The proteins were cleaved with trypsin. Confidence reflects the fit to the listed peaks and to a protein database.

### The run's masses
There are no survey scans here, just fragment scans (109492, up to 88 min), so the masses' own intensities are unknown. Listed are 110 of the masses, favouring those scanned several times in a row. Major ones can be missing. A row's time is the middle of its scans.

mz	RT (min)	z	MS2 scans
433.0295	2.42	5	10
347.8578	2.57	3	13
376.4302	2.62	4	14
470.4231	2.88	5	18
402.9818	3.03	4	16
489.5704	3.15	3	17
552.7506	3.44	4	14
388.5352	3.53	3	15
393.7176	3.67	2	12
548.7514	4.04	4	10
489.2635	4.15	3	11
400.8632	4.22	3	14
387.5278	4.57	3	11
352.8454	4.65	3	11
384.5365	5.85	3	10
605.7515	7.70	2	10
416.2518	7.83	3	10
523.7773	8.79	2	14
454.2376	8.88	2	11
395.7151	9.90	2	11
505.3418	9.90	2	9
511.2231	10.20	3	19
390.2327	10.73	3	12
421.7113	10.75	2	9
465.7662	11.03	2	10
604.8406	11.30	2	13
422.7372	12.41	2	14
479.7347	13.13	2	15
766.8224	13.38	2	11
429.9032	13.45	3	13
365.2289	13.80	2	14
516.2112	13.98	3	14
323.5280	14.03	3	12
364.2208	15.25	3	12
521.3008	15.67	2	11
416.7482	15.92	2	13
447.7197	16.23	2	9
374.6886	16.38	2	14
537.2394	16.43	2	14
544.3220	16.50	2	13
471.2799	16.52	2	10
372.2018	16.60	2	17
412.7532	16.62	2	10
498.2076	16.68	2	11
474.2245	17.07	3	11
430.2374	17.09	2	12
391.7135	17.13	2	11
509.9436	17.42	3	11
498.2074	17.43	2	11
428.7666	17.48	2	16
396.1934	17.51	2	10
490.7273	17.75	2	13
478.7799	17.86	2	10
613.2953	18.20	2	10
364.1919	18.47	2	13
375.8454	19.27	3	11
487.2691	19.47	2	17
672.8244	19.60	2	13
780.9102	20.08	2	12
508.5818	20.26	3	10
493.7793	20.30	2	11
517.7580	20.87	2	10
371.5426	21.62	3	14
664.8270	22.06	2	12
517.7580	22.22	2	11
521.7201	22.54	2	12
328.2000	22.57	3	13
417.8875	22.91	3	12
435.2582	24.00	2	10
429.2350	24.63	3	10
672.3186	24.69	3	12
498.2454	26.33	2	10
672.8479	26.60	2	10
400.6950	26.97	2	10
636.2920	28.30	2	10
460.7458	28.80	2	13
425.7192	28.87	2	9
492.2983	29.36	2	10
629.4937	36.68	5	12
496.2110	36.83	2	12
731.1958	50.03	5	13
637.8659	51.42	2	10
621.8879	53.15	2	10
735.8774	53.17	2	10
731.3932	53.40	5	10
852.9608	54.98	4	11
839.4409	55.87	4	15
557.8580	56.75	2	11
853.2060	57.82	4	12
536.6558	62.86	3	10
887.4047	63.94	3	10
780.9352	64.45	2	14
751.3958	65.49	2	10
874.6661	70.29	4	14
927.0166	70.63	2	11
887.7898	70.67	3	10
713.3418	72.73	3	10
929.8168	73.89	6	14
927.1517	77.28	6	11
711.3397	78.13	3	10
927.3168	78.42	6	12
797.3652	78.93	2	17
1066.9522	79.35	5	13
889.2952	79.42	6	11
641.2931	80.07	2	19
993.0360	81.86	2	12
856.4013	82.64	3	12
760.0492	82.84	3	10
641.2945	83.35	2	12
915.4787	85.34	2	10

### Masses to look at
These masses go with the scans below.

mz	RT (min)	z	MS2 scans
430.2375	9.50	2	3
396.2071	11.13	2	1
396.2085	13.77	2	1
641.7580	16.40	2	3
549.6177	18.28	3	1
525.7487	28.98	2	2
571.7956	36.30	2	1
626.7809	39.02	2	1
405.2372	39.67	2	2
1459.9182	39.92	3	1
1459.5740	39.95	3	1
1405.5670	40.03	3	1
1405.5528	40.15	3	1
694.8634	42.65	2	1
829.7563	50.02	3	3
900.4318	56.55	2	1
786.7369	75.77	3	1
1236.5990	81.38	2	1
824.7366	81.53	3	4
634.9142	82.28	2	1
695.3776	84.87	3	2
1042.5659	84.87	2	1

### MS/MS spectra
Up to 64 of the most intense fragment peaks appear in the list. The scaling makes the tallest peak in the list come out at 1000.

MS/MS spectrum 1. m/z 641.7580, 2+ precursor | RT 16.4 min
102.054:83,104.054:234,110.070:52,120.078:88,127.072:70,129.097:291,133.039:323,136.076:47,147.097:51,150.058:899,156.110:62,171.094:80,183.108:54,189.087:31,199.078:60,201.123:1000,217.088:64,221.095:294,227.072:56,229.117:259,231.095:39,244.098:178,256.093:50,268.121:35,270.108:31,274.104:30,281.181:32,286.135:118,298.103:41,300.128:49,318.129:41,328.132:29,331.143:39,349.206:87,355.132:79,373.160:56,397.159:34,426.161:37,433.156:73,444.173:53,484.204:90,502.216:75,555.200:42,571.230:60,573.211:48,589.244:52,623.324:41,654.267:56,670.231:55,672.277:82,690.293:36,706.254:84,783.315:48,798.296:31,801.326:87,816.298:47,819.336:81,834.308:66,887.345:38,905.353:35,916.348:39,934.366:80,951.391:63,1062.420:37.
Fragment ions: [(150.06, "y1"), (221.10, "y2"), (229.12, "b2"), (286.14, "b3"), (502.22, "b5"), (589.24, "b6"), (690.29, "b7"), (819.34, "b8"), (934.37, "b9"), (1062.42, "b10"), (331.14, "y3-H2O"), (484.20, "b5-H2O"), (571.23, "b6-H2O"), (672.28, "b7-H2O"), (801.33, "b8-H2O"), (916.35, "b9-H2O"), (201.12, "a2"), (189.09, "internal ST"), (231.10, "internal TE"), (256.09, "internal GSE-H2O"), (274.10, "internal GSE"), (318.13, "internal EST"), (433.16, "internal STED"), (444.17, "internal EDQA"), (102.05, "E immonium"), (104.05, "M immonium")]
First choice: DIGSESTEDQAM (0.99)

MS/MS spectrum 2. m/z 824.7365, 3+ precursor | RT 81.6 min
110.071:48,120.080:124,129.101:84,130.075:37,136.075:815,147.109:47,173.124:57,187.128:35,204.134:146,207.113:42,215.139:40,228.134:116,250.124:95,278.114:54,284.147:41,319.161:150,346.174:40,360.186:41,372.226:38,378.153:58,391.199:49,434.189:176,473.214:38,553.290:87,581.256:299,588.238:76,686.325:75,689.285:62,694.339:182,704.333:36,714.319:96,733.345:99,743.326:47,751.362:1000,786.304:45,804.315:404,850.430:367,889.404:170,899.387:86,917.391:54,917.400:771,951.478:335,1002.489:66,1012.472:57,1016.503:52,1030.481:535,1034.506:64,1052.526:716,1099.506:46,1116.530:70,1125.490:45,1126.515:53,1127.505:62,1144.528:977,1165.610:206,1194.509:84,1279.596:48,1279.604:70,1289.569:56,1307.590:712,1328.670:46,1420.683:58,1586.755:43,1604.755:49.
Fragment ions: [(204.13, "y2"), (319.16, "y3"), (434.19, "y4"), (581.26, "y5"), (694.34, "y6"), (751.36, "y7"), (850.43, "y8"), (951.48, "y9"), (1052.53, "y10"), (1165.61, "y11"), (1328.67, "y12"), (473.21, "b4"), (588.24, "b5"), (689.29, "b6"), (804.32, "b7"), (917.40, "b8"), (1030.48, "b9"), (1144.53, "b10"), (1307.59, "b11"), (1420.68, "b12"), (129.10, "y1-H2O"), (733.35, "y7-H2O"), (1034.51, "y10-H2O"), (786.30, "b7-H2O"), (899.39, "b8-H2O"), (1012.47, "b9-H2O"), (1126.52, "b10-H2O"), (1127.51, "b10-NH3"), (1289.57, "b11-H2O"), (1604.76, "b14-H2O"), (207.11, "a2"), (889.40, "a8"), (1002.49, "a9"), (1116.53, "a10"), (1279.60, "a11"), (215.14, "internal LT"), (228.13, "internal LN"), (278.11, "internal NY"), (391.20, "internal LNY"), (110.07, "H immonium"), (120.08, "F immonium"), (136.08, "Y immonium")]
First choice: SFTHDTDILNYLTTVGLFDDGK (0.99)

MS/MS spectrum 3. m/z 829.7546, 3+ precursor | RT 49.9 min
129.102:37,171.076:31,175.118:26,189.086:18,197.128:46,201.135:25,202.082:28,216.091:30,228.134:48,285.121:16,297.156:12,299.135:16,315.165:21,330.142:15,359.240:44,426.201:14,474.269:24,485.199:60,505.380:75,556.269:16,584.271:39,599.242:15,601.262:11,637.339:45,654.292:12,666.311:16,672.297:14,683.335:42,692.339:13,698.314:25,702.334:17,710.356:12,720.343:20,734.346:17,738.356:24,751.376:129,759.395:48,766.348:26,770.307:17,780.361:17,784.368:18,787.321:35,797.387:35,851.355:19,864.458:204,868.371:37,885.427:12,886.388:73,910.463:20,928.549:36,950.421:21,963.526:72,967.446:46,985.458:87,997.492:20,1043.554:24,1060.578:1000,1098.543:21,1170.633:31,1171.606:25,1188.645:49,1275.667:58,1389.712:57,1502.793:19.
Fragment ions: [(175.12, "y1"), (359.24, "y3"), (474.27, "y4"), (637.34, "y5"), (751.38, "y6"), (864.46, "y7"), (963.53, "y8"), (1060.58, "y9"), (1188.65, "y10"), (1275.67, "y11"), (1389.71, "y12"), (1502.79, "y13"), (189.09, "b2"), (601.26, "b6"), (672.30, "b7"), (787.32, "b8"), (886.39, "b9"), (985.46, "b10"), (1098.54, "b11"), (734.35, "y6-NH3"), (1043.55, "y9-NH3"), (1170.63, "y10-H2O"), (1171.61, "y10-NH3"), (171.08, "b2-H2O"), (285.12, "b3-H2O"), (654.29, "b7-H2O"), (868.37, "b9-H2O"), (967.45, "b10-H2O"), (197.13, "internal PV"), (202.08, "internal NS"), (228.13, "internal LN"), (297.16, "internal LNS-H2O"), (299.14, "internal PNS"), (315.17, "internal LNS"), (330.14, "internal NSQ"), (485.20, "internal PNSAD"), (584.27, "internal PNSADV")]
First choice: STNPNSADVVLNSQPVLNYDALR (0.99)

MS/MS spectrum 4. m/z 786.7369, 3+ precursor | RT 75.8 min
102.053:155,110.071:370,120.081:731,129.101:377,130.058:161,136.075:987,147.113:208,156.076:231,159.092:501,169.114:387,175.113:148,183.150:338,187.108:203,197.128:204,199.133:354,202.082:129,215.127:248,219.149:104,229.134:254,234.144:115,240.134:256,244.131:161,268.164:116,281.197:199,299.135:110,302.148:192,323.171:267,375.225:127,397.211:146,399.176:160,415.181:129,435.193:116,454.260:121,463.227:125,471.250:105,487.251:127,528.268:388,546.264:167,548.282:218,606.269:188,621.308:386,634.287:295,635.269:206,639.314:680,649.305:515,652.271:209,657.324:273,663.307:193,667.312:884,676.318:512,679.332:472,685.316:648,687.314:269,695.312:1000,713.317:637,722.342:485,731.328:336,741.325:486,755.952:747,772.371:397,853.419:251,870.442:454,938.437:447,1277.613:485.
Fragment ions: [(147.11, "y1"), (234.14, "y2"), (548.28, "y5"), (663.31, "y6"), (938.44, "y8"), (1277.61, "y11"), (639.31, "y11(2+)"), (546.26, "b5"), (870.44, "b8"), (129.10, "y1-H2O"), (229.13, "b2-H2O"), (853.42, "b8-NH3"), (219.15, "a2"), (487.25, "internal PELF"), (102.05, "E immonium"), (120.08, "F immonium"), (159.09, "W immonium")]
First choice: VFANNPNIPLPELFQDAGWSK via the M+1 peak (0.90)

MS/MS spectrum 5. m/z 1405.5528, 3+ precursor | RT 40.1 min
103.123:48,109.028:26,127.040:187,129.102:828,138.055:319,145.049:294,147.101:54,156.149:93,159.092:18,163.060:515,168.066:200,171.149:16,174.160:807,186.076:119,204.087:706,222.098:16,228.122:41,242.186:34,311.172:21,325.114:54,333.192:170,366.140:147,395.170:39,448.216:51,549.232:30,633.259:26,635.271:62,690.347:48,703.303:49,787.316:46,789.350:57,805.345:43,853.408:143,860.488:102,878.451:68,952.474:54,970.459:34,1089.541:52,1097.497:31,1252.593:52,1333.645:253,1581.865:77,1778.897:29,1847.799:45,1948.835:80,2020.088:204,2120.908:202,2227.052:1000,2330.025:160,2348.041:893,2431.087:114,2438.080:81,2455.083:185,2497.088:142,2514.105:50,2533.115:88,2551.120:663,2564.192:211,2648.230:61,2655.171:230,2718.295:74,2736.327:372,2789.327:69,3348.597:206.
Fragment ions: [(333.19, "y2"), (448.22, "y3"), (690.35, "y5"), (853.41, "y6"), (952.47, "y7"), (1089.54, "y8"), (1252.59, "y9"), (1847.80, "y14"), (1948.84, "y15"), (2120.91, "y17"), (129.10, "y1-H2O"), (311.17, "b3-H2O"), (138.06, "HexNAc fragment"), (168.07, "HexNAc-2H2O"), (186.08, "HexNAc-H2O"), (204.09, "HexNAc"), (366.14, "HexHexNAc"), (2348.04, "Y0"), (2551.12, "Y1"), (159.09, "W immonium")]
First choice: NLTATSYDDDYHVYEIDWK, glycosylated (about 1865 Da of glycan, composition uncertain), taking the precursor as the M+2 isotope peak (0.90)

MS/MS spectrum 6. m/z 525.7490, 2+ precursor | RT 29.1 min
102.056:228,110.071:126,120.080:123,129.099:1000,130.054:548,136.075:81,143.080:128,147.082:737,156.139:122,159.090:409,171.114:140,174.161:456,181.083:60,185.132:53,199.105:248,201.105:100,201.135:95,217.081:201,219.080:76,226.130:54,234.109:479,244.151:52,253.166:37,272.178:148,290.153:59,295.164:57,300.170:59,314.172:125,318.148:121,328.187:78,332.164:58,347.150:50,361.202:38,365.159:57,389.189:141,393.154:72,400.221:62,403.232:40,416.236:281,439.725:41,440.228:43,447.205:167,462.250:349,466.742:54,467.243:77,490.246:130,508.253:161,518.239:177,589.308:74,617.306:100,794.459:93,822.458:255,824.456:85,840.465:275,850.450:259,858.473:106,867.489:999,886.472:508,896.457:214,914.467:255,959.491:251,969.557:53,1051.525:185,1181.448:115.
Fragment ions: [(234.11, "y2"), (300.17, "b2"), (447.21, "b3"), (518.24, "b4"), (617.31, "b5"), (217.08, "y2-NH3"), (272.18, "a2"), (490.25, "a4"), (102.06, "E immonium"), (159.09, "W immonium")]
First choice: WIM[Oxidation]AVAESQ (0.65)

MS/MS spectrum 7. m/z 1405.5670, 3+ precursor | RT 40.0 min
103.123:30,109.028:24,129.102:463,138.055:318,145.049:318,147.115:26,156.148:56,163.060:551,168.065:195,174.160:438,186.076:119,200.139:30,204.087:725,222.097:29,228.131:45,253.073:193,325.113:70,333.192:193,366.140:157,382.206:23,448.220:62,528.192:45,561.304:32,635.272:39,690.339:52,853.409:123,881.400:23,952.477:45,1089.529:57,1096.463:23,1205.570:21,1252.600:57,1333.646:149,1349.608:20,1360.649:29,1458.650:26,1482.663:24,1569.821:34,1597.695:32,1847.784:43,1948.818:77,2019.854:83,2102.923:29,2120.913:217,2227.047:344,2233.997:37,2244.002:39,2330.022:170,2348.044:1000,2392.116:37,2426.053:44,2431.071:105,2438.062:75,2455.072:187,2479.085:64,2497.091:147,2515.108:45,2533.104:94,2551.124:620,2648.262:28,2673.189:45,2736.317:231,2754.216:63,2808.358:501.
Fragment ions: [(147.12, "y1"), (333.19, "y2"), (448.22, "y3"), (561.30, "y4"), (690.34, "y5"), (853.41, "y6"), (952.48, "y7"), (1089.53, "y8"), (1252.60, "y9"), (1482.66, "y11"), (1597.70, "y12"), (1847.78, "y14"), (1948.82, "y15"), (2019.85, "y16"), (2120.91, "y17"), (2234.00, "y18"), (228.13, "b2"), (1096.46, "b10"), (129.10, "y1-H2O"), (1349.61, "y10-H2O"), (2102.92, "y17-H2O"), (382.21, "b4-H2O"), (200.14, "a2"), (138.06, "HexNAc fragment"), (168.07, "HexNAc-2H2O"), (186.08, "HexNAc-H2O"), (204.09, "HexNAc"), (366.14, "HexHexNAc"), (528.19, "Hex2HexNAc"), (1458.65, "Y3(2+)"), (2348.04, "Y0"), (2551.12, "Y1"), (2754.22, "Y2")]
First choice: N[Glycan:HexNAc2Hex9]LTATSYDDDYHVYEIDWK via the M+2 peak (0.90)

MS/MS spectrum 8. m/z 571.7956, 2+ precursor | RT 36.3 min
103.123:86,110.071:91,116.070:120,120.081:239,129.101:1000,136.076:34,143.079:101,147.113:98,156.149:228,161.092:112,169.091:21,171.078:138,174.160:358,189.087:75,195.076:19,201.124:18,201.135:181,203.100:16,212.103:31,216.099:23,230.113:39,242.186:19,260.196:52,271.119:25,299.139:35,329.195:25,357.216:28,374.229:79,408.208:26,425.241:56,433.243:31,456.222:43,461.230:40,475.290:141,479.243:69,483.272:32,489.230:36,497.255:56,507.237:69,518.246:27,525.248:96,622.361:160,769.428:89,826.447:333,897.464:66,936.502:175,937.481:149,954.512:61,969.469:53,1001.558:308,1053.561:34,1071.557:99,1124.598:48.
Fragment ions: [(147.11, "y1"), (260.20, "y2"), (475.29, "y4"), (622.36, "y5"), (769.43, "y6"), (826.45, "y7"), (954.51, "y8"), (189.09, "b2"), (129.10, "y1-H2O"), (242.19, "y2-H2O"), (357.22, "y3-NH3"), (936.50, "y8-H2O"), (937.48, "y8-NH3"), (171.08, "b2-H2O"), (299.14, "b3-H2O"), (161.09, "a2"), (120.08, "F immonium")]
First choice: STQGFFTNLK (0.99)

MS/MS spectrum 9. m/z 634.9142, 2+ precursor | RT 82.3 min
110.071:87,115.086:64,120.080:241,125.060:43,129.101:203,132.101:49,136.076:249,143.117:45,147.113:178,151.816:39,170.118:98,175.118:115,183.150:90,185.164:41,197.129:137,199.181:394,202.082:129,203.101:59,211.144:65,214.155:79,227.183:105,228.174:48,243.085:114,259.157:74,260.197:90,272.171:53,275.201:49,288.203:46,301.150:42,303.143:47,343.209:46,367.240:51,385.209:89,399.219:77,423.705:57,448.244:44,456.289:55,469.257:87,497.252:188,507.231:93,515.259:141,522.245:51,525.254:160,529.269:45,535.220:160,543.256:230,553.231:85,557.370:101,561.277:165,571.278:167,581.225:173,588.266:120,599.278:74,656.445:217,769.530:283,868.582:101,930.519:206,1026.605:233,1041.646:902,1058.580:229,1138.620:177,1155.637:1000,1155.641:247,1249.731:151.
Fragment ions: no assignments
First choice: not identified

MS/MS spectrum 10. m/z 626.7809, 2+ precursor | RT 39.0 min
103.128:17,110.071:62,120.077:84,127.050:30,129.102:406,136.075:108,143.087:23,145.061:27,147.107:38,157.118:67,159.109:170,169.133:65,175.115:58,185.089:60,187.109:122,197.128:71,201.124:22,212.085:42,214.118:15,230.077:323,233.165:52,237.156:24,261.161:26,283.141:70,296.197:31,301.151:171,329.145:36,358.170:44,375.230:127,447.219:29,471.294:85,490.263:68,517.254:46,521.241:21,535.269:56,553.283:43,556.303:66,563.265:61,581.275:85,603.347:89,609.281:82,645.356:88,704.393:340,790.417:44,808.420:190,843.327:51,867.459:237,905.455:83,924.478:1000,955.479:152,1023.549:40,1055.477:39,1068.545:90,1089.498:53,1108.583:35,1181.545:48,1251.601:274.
Fragment ions: no assignments
First choice: unidentified

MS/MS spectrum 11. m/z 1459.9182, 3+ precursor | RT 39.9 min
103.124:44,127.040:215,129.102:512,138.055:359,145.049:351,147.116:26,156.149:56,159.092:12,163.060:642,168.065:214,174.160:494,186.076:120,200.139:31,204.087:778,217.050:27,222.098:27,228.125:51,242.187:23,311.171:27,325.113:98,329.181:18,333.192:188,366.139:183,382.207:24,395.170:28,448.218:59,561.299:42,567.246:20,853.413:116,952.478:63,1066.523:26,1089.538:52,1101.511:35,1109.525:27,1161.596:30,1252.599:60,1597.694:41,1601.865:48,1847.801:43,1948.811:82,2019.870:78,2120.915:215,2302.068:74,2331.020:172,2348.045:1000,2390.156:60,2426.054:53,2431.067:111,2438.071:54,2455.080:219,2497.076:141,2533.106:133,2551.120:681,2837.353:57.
Fragment ions: [(147.12, "y1"), (333.19, "y2"), (448.22, "y3"), (561.30, "y4"), (853.41, "y6"), (952.48, "y7"), (1089.54, "y8"), (1252.60, "y9"), (1597.69, "y12"), (1847.80, "y14"), (1948.81, "y15"), (2019.87, "y16"), (2120.92, "y17"), (329.18, "b3"), (129.10, "y1-H2O"), (311.17, "b3-H2O"), (382.21, "b4-H2O"), (200.14, "a2"), (138.06, "HexNAc fragment"), (168.07, "HexNAc-2H2O"), (186.08, "HexNAc-H2O"), (204.09, "HexNAc"), (366.14, "HexHexNAc"), (2348.05, "Y0"), (2551.12, "Y1"), (159.09, "W immonium")]
First choice: NLTATSYDDDYHVYEIDWK with an N-glycan of about 2029 Da, composition not settled, taking the precursor as the M+1 isotope peak (0.90)

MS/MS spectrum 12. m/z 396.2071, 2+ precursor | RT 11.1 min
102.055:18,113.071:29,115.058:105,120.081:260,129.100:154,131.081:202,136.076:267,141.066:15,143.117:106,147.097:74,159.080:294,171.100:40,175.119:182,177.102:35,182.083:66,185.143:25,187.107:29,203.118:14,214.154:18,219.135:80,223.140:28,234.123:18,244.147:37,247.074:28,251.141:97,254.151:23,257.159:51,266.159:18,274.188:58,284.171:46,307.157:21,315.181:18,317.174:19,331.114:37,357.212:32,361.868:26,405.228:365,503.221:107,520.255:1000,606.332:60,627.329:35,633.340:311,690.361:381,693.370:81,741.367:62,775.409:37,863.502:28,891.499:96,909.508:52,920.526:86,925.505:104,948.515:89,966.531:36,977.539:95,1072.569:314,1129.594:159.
Fragment ions: [(175.12, "y1"), (274.19, "y2"), (405.23, "y3"), (520.26, "y4"), (633.34, "y5"), (317.17, "y5(2+)"), (690.36, "y6"), (257.16, "y2-NH3"), (141.07, "b2-H2O"), (254.15, "b3-H2O"), (131.08, "a2"), (247.07, "internal N[Deamidated]M")]
First choice: TGLN[Deamidated]MVR (0.99)

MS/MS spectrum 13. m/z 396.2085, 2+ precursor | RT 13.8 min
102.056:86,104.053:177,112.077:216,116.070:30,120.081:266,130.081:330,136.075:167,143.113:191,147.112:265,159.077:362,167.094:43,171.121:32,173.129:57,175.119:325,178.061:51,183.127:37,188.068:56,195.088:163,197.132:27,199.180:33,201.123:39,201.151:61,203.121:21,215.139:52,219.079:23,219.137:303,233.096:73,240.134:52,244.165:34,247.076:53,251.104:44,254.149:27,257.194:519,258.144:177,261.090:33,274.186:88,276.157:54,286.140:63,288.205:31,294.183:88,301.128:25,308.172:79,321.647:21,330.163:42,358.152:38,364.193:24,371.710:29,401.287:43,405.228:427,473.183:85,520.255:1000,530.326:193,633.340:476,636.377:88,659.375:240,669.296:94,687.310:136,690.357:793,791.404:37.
Same precursor as scan 12, but 3 min later. Shared peaks include scan 12's y1, y2, y3, y4, y5 and y6.
Fragment ions: [(175.12, "y1"), (274.19, "y2"), (405.23, "y3"), (520.26, "y4"), (633.34, "y5"), (690.36, "y6"), (159.08, "b2"), (254.15, "b3-H2O"), (244.17, "a3"), (791.40, "prec"), (219.08, "internal N[Deamidated]M-CO"), (247.08, "internal N[Deamidated]M"), (286.14, "internal GLN[Deamidated]"), (104.05, "M immonium")]
First choice: TGLN[Deamidated]MVR (0.99)

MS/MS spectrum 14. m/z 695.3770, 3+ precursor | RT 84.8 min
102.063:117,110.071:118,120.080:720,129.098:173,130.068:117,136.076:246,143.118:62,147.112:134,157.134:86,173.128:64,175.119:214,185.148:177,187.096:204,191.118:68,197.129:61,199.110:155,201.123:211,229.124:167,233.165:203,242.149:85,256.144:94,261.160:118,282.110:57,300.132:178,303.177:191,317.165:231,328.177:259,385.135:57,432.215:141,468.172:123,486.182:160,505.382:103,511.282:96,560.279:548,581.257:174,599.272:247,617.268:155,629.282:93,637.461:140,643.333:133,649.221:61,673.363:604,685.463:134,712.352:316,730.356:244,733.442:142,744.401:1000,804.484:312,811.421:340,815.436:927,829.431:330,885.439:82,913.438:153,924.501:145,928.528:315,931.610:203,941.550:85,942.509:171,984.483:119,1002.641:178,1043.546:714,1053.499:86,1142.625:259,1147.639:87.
Fragment ions: [(175.12, "y1"), (303.18, "y2"), (432.22, "y3"), (560.28, "y4"), (673.36, "y5"), (744.40, "y6"), (815.44, "y7"), (928.53, "y8"), (1043.55, "y9"), (1142.63, "y10"), (730.36, "b7"), (829.43, "b8"), (942.51, "b9"), (328.18, "y5-H2O(2+)"), (385.14, "b4-H2O"), (486.18, "b5-H2O"), (599.27, "b6-H2O"), (712.35, "b7-H2O"), (811.42, "b8-H2O"), (924.50, "b9-H2O"), (242.15, "internal LQ")]
First choice: ESGETILVLVDLAALQEQR (0.99)

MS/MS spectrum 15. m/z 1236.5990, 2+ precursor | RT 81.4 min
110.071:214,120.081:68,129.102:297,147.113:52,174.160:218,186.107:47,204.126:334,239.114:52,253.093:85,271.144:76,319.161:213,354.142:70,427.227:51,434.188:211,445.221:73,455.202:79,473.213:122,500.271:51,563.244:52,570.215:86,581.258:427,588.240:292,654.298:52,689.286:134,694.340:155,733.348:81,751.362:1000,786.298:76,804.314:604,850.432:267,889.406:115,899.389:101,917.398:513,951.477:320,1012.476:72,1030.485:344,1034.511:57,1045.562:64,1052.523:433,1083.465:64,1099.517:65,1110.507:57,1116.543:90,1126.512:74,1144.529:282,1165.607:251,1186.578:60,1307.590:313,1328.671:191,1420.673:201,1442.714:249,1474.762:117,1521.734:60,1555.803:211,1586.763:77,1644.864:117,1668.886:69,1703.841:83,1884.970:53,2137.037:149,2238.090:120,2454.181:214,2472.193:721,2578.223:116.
Same neutral mass as scan 2, at another charge and at about the same time. Shared peaks include that scan's y5, y6, y7, y8, y9, y10, y11 and y12.
Fragment ions: [(147.11, "y1"), (319.16, "y3"), (434.19, "y4"), (581.26, "y5"), (694.34, "y6"), (751.36, "y7"), (850.43, "y8"), (951.48, "y9"), (1052.52, "y10"), (1165.61, "y11"), (1328.67, "y12"), (1442.71, "y13"), (1555.80, "y14"), (1668.89, "y15"), (1884.97, "y17"), (2137.04, "y19"), (2238.09, "y20"), (473.21, "b4"), (588.24, "b5"), (689.29, "b6"), (804.31, "b7"), (917.40, "b8"), (1030.49, "b9"), (1144.53, "b10"), (1307.59, "b11"), (654.30, "b11(2+)"), (1420.67, "b12"), (129.10, "y1-H2O"), (563.24, "y5-H2O"), (733.35, "y7-H2O"), (1034.51, "y10-H2O"), (455.20, "b4-H2O"), (786.30, "b7-H2O"), (899.39, "b8-H2O"), (1012.48, "b9-H2O"), (1126.51, "b10-H2O"), (445.22, "a4"), (889.41, "a8"), (2472.19, "prec"), (239.11, "internal TH"), (253.09, "internal HD"), (354.14, "internal THD"), (110.07, "H immonium"), (120.08, "F immonium")]
First choice: SFTHDTDILNYLTTVGLFDDGK (0.99)

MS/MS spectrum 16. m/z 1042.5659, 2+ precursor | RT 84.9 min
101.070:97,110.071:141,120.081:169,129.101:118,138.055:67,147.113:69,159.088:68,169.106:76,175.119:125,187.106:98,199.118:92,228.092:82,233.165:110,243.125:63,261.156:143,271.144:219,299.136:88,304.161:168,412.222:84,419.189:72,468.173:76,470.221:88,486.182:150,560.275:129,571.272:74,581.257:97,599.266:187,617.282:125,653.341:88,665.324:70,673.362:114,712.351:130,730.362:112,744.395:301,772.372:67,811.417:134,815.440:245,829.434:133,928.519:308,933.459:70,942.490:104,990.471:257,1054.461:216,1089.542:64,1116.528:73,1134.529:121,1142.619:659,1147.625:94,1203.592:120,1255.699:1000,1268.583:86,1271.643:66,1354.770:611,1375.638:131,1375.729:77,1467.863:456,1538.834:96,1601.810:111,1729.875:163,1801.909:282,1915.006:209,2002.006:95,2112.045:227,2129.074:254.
Same neutral mass as scan 14, at another charge and at about the same time. The peaks in common include scan 14's b8, y1, y4, y5, y6, y7, y8 and y10.
Fragment ions: [(175.12, "y1"), (560.28, "y4"), (673.36, "y5"), (744.40, "y6"), (815.44, "y7"), (928.52, "y8"), (1142.62, "y10"), (1255.70, "y11"), (1354.77, "y12"), (1467.86, "y13"), (617.28, "b6"), (730.36, "b7"), (829.43, "b8"), (486.18, "b5-H2O"), (599.27, "b6-H2O"), (712.35, "b7-H2O"), (811.42, "b8-H2O"), (101.07, "Q immonium")]
First choice: ESGETILVLVDLAALQEQR (0.98)

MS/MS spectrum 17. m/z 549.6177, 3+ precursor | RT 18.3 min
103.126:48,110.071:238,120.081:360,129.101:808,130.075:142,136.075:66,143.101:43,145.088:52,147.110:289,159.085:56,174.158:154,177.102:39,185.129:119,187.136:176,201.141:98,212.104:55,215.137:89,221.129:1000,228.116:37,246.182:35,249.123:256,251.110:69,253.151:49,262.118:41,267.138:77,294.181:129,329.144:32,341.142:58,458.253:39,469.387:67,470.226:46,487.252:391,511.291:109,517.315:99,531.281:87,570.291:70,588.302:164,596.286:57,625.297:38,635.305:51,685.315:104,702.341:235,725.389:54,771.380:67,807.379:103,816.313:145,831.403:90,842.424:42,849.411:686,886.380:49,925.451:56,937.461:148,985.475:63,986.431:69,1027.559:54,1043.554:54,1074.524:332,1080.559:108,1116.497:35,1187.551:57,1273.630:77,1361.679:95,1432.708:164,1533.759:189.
Fragment ions: [(246.18, "y2"), (937.46, "y8"), (1074.52, "y9"), (1361.68, "y12"), (1432.71, "y13"), (1533.76, "y14"), (215.14, "b2"), (129.10, "y1-H2O"), (110.07, "H immonium"), (120.08, "F immonium")]
First choice: ITASSIHEFNTEAVK (0.90)

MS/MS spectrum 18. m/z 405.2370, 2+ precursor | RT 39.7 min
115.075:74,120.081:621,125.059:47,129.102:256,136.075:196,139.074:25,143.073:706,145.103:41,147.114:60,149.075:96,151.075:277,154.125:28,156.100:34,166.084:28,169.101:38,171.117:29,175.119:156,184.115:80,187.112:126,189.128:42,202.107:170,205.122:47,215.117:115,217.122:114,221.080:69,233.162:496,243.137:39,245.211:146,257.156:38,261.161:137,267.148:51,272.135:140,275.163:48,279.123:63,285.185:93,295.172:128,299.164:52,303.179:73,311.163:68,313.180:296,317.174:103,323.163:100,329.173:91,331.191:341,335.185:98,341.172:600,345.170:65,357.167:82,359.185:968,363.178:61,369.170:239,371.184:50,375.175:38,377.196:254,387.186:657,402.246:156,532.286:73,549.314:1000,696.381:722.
Fragment ions: [(175.12, "y1"), (303.18, "y3"), (402.25, "y4"), (549.31, "y5"), (275.16, "y5(2+)"), (696.38, "y6"), (261.16, "b2"), (532.29, "y5-NH3"), (233.16, "a2"), (120.08, "F immonium")]
First choice: LFFVGAR (0.75)

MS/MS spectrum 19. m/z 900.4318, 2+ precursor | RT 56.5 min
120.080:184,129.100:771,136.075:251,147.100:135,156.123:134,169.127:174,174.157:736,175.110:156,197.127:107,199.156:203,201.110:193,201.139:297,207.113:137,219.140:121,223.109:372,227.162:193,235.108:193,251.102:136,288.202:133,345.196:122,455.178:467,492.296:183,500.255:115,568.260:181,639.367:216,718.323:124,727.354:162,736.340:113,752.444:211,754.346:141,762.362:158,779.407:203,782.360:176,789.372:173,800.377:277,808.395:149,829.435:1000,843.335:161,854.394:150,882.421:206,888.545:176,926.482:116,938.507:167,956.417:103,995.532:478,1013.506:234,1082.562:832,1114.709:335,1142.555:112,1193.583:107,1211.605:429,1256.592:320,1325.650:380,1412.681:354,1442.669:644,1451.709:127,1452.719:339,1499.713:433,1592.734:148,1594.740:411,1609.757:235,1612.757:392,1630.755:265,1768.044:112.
Fragment ions: [(288.20, "y2"), (492.30, "y4"), (639.37, "y5"), (752.44, "y6"), (938.51, "y8"), (995.53, "y9"), (1082.56, "y10"), (1211.61, "y11"), (1325.65, "y12"), (1412.68, "y13"), (1499.71, "y14"), (1609.76, "y15-H2O"), (120.08, "F immonium")]
First choice: ATQSSNESGGELFGFLR (0.99)

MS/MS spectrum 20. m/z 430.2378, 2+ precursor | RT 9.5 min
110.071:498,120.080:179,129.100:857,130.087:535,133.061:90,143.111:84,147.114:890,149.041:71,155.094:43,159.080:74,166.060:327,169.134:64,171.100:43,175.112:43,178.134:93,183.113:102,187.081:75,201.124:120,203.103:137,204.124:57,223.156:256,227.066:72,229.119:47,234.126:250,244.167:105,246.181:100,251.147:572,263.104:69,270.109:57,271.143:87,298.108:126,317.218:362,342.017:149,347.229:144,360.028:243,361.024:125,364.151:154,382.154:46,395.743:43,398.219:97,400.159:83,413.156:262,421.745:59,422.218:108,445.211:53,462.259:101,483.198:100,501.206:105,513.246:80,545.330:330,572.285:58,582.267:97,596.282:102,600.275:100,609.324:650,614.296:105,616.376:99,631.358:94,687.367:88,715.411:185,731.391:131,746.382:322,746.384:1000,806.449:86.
Fragment ions: [(147.11, "y1"), (246.18, "y2"), (347.23, "y3"), (462.26, "y4"), (609.32, "y5"), (746.38, "y6"), (398.22, "b3"), (513.25, "b4"), (614.30, "b5"), (130.09, "y1-NH3"), (596.28, "b5-H2O"), (223.16, "a2"), (183.11, "internal TV-H2O"), (201.12, "internal TV"), (263.10, "internal FD"), (364.15, "internal FDT"), (400.16, "internal HFD"), (501.21, "internal HFDT"), (110.07, "H immonium"), (120.08, "F immonium")]
First choice: LHFDTVK (0.99)

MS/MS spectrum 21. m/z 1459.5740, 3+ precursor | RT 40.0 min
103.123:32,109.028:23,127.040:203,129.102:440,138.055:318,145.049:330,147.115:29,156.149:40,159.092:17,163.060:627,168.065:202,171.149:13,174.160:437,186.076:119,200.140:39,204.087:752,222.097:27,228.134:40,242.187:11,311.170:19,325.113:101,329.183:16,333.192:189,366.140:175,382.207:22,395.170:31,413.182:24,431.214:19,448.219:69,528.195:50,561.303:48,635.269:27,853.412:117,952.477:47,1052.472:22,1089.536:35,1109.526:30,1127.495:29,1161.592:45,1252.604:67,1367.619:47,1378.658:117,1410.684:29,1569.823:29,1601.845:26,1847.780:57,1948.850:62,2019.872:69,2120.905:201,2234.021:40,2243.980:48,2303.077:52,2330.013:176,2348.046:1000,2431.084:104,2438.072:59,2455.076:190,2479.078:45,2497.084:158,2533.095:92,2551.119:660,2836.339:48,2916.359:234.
Fragment ions: [(147.12, "y1"), (333.19, "y2"), (448.22, "y3"), (561.30, "y4"), (853.41, "y6"), (952.48, "y7"), (1089.54, "y8"), (1252.60, "y9"), (1367.62, "y10"), (1847.78, "y14"), (1948.85, "y15"), (2019.87, "y16"), (2120.91, "y17"), (2234.02, "y18"), (228.13, "b2"), (329.18, "b3"), (129.10, "y1-H2O"), (311.17, "b3-H2O"), (382.21, "b4-H2O"), (200.14, "a2"), (138.06, "HexNAc fragment"), (168.07, "HexNAc-2H2O"), (186.08, "HexNAc-H2O"), (204.09, "HexNAc"), (366.14, "HexHexNAc"), (528.20, "Hex2HexNAc"), (2348.05, "Y0"), (2551.12, "Y1"), (159.09, "W immonium")]
First choice: N[Glycan:HexNAc2Hex10]LTATSYDDDYHVYEIDWK via the M+2 peak (0.90)

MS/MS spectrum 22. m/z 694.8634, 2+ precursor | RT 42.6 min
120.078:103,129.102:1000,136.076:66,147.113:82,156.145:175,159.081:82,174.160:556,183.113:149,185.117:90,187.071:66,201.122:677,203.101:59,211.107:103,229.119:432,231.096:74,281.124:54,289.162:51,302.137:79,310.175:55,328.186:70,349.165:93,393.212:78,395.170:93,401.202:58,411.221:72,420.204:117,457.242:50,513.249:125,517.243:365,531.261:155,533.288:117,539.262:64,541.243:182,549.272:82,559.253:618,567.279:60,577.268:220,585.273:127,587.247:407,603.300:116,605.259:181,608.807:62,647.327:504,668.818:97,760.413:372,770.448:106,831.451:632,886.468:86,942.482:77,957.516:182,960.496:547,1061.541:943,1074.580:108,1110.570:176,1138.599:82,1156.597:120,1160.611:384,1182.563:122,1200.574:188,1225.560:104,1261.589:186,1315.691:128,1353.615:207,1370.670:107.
Fragment ions: [(289.16, "y2"), (420.20, "y3"), (533.29, "y4"), (647.33, "y5"), (760.41, "y6"), (831.45, "y7"), (960.50, "y8"), (1061.54, "y9"), (1160.61, "y10"), (229.12, "b2"), (328.19, "b3"), (942.48, "y8-H2O"), (211.11, "b2-H2O"), (310.18, "b3-H2O"), (411.22, "b4-H2O"), (201.12, "a2"), (302.14, "internal TEA"), (401.20, "internal VTEA")]
First choice: EVVTEAINIMNR (0.99)

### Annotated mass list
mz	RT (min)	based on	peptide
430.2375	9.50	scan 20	LHFDTVK
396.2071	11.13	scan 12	TGLN[Deamidated]MVR
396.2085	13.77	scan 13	TGLN[Deamidated]MVR
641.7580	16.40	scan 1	DIGSESTEDQAM
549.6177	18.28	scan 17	ITASSIHEFNTEAVK
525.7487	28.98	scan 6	WIM[Oxidation]AVAESQ (uncertain)
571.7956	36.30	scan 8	STQGFFTNLK
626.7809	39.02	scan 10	unlabelled
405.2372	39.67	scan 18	LFFVGAR (uncertain)
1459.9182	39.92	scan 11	NLTATSYDDDYHVYEIDWK carrying about 2029 Da of N-glycan of unsettled composition, taking the precursor as the M+1 isotope peak
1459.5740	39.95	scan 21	N[Glycan:HexNAc2Hex10]LTATSYDDDYHVYEIDWK via the M+2 peak
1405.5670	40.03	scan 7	N[Glycan:HexNAc2Hex9]LTATSYDDDYHVYEIDWK via the M+2 peak
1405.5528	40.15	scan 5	NLTATSYDDDYHVYEIDWK plus an N-glycan near 1865 Da; its composition is open, taking the precursor as the M+2 isotope peak
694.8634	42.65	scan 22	EVVTEAINIMNR
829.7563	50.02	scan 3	STNPNSADVVLNSQPVLNYDALR
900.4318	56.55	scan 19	ATQSSNESGGELFGFLR
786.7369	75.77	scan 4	VFANNPNIPLPELFQDAGWSK via the M+1 peak
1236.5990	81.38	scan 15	SFTHDTDILNYLTTVGLFDDGK
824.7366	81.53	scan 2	SFTHDTDILNYLTTVGLFDDGK
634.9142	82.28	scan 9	unlabelled
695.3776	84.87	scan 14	ESGETILVLVDLAALQEQR
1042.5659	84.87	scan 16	ESGETILVLVDLAALQEQR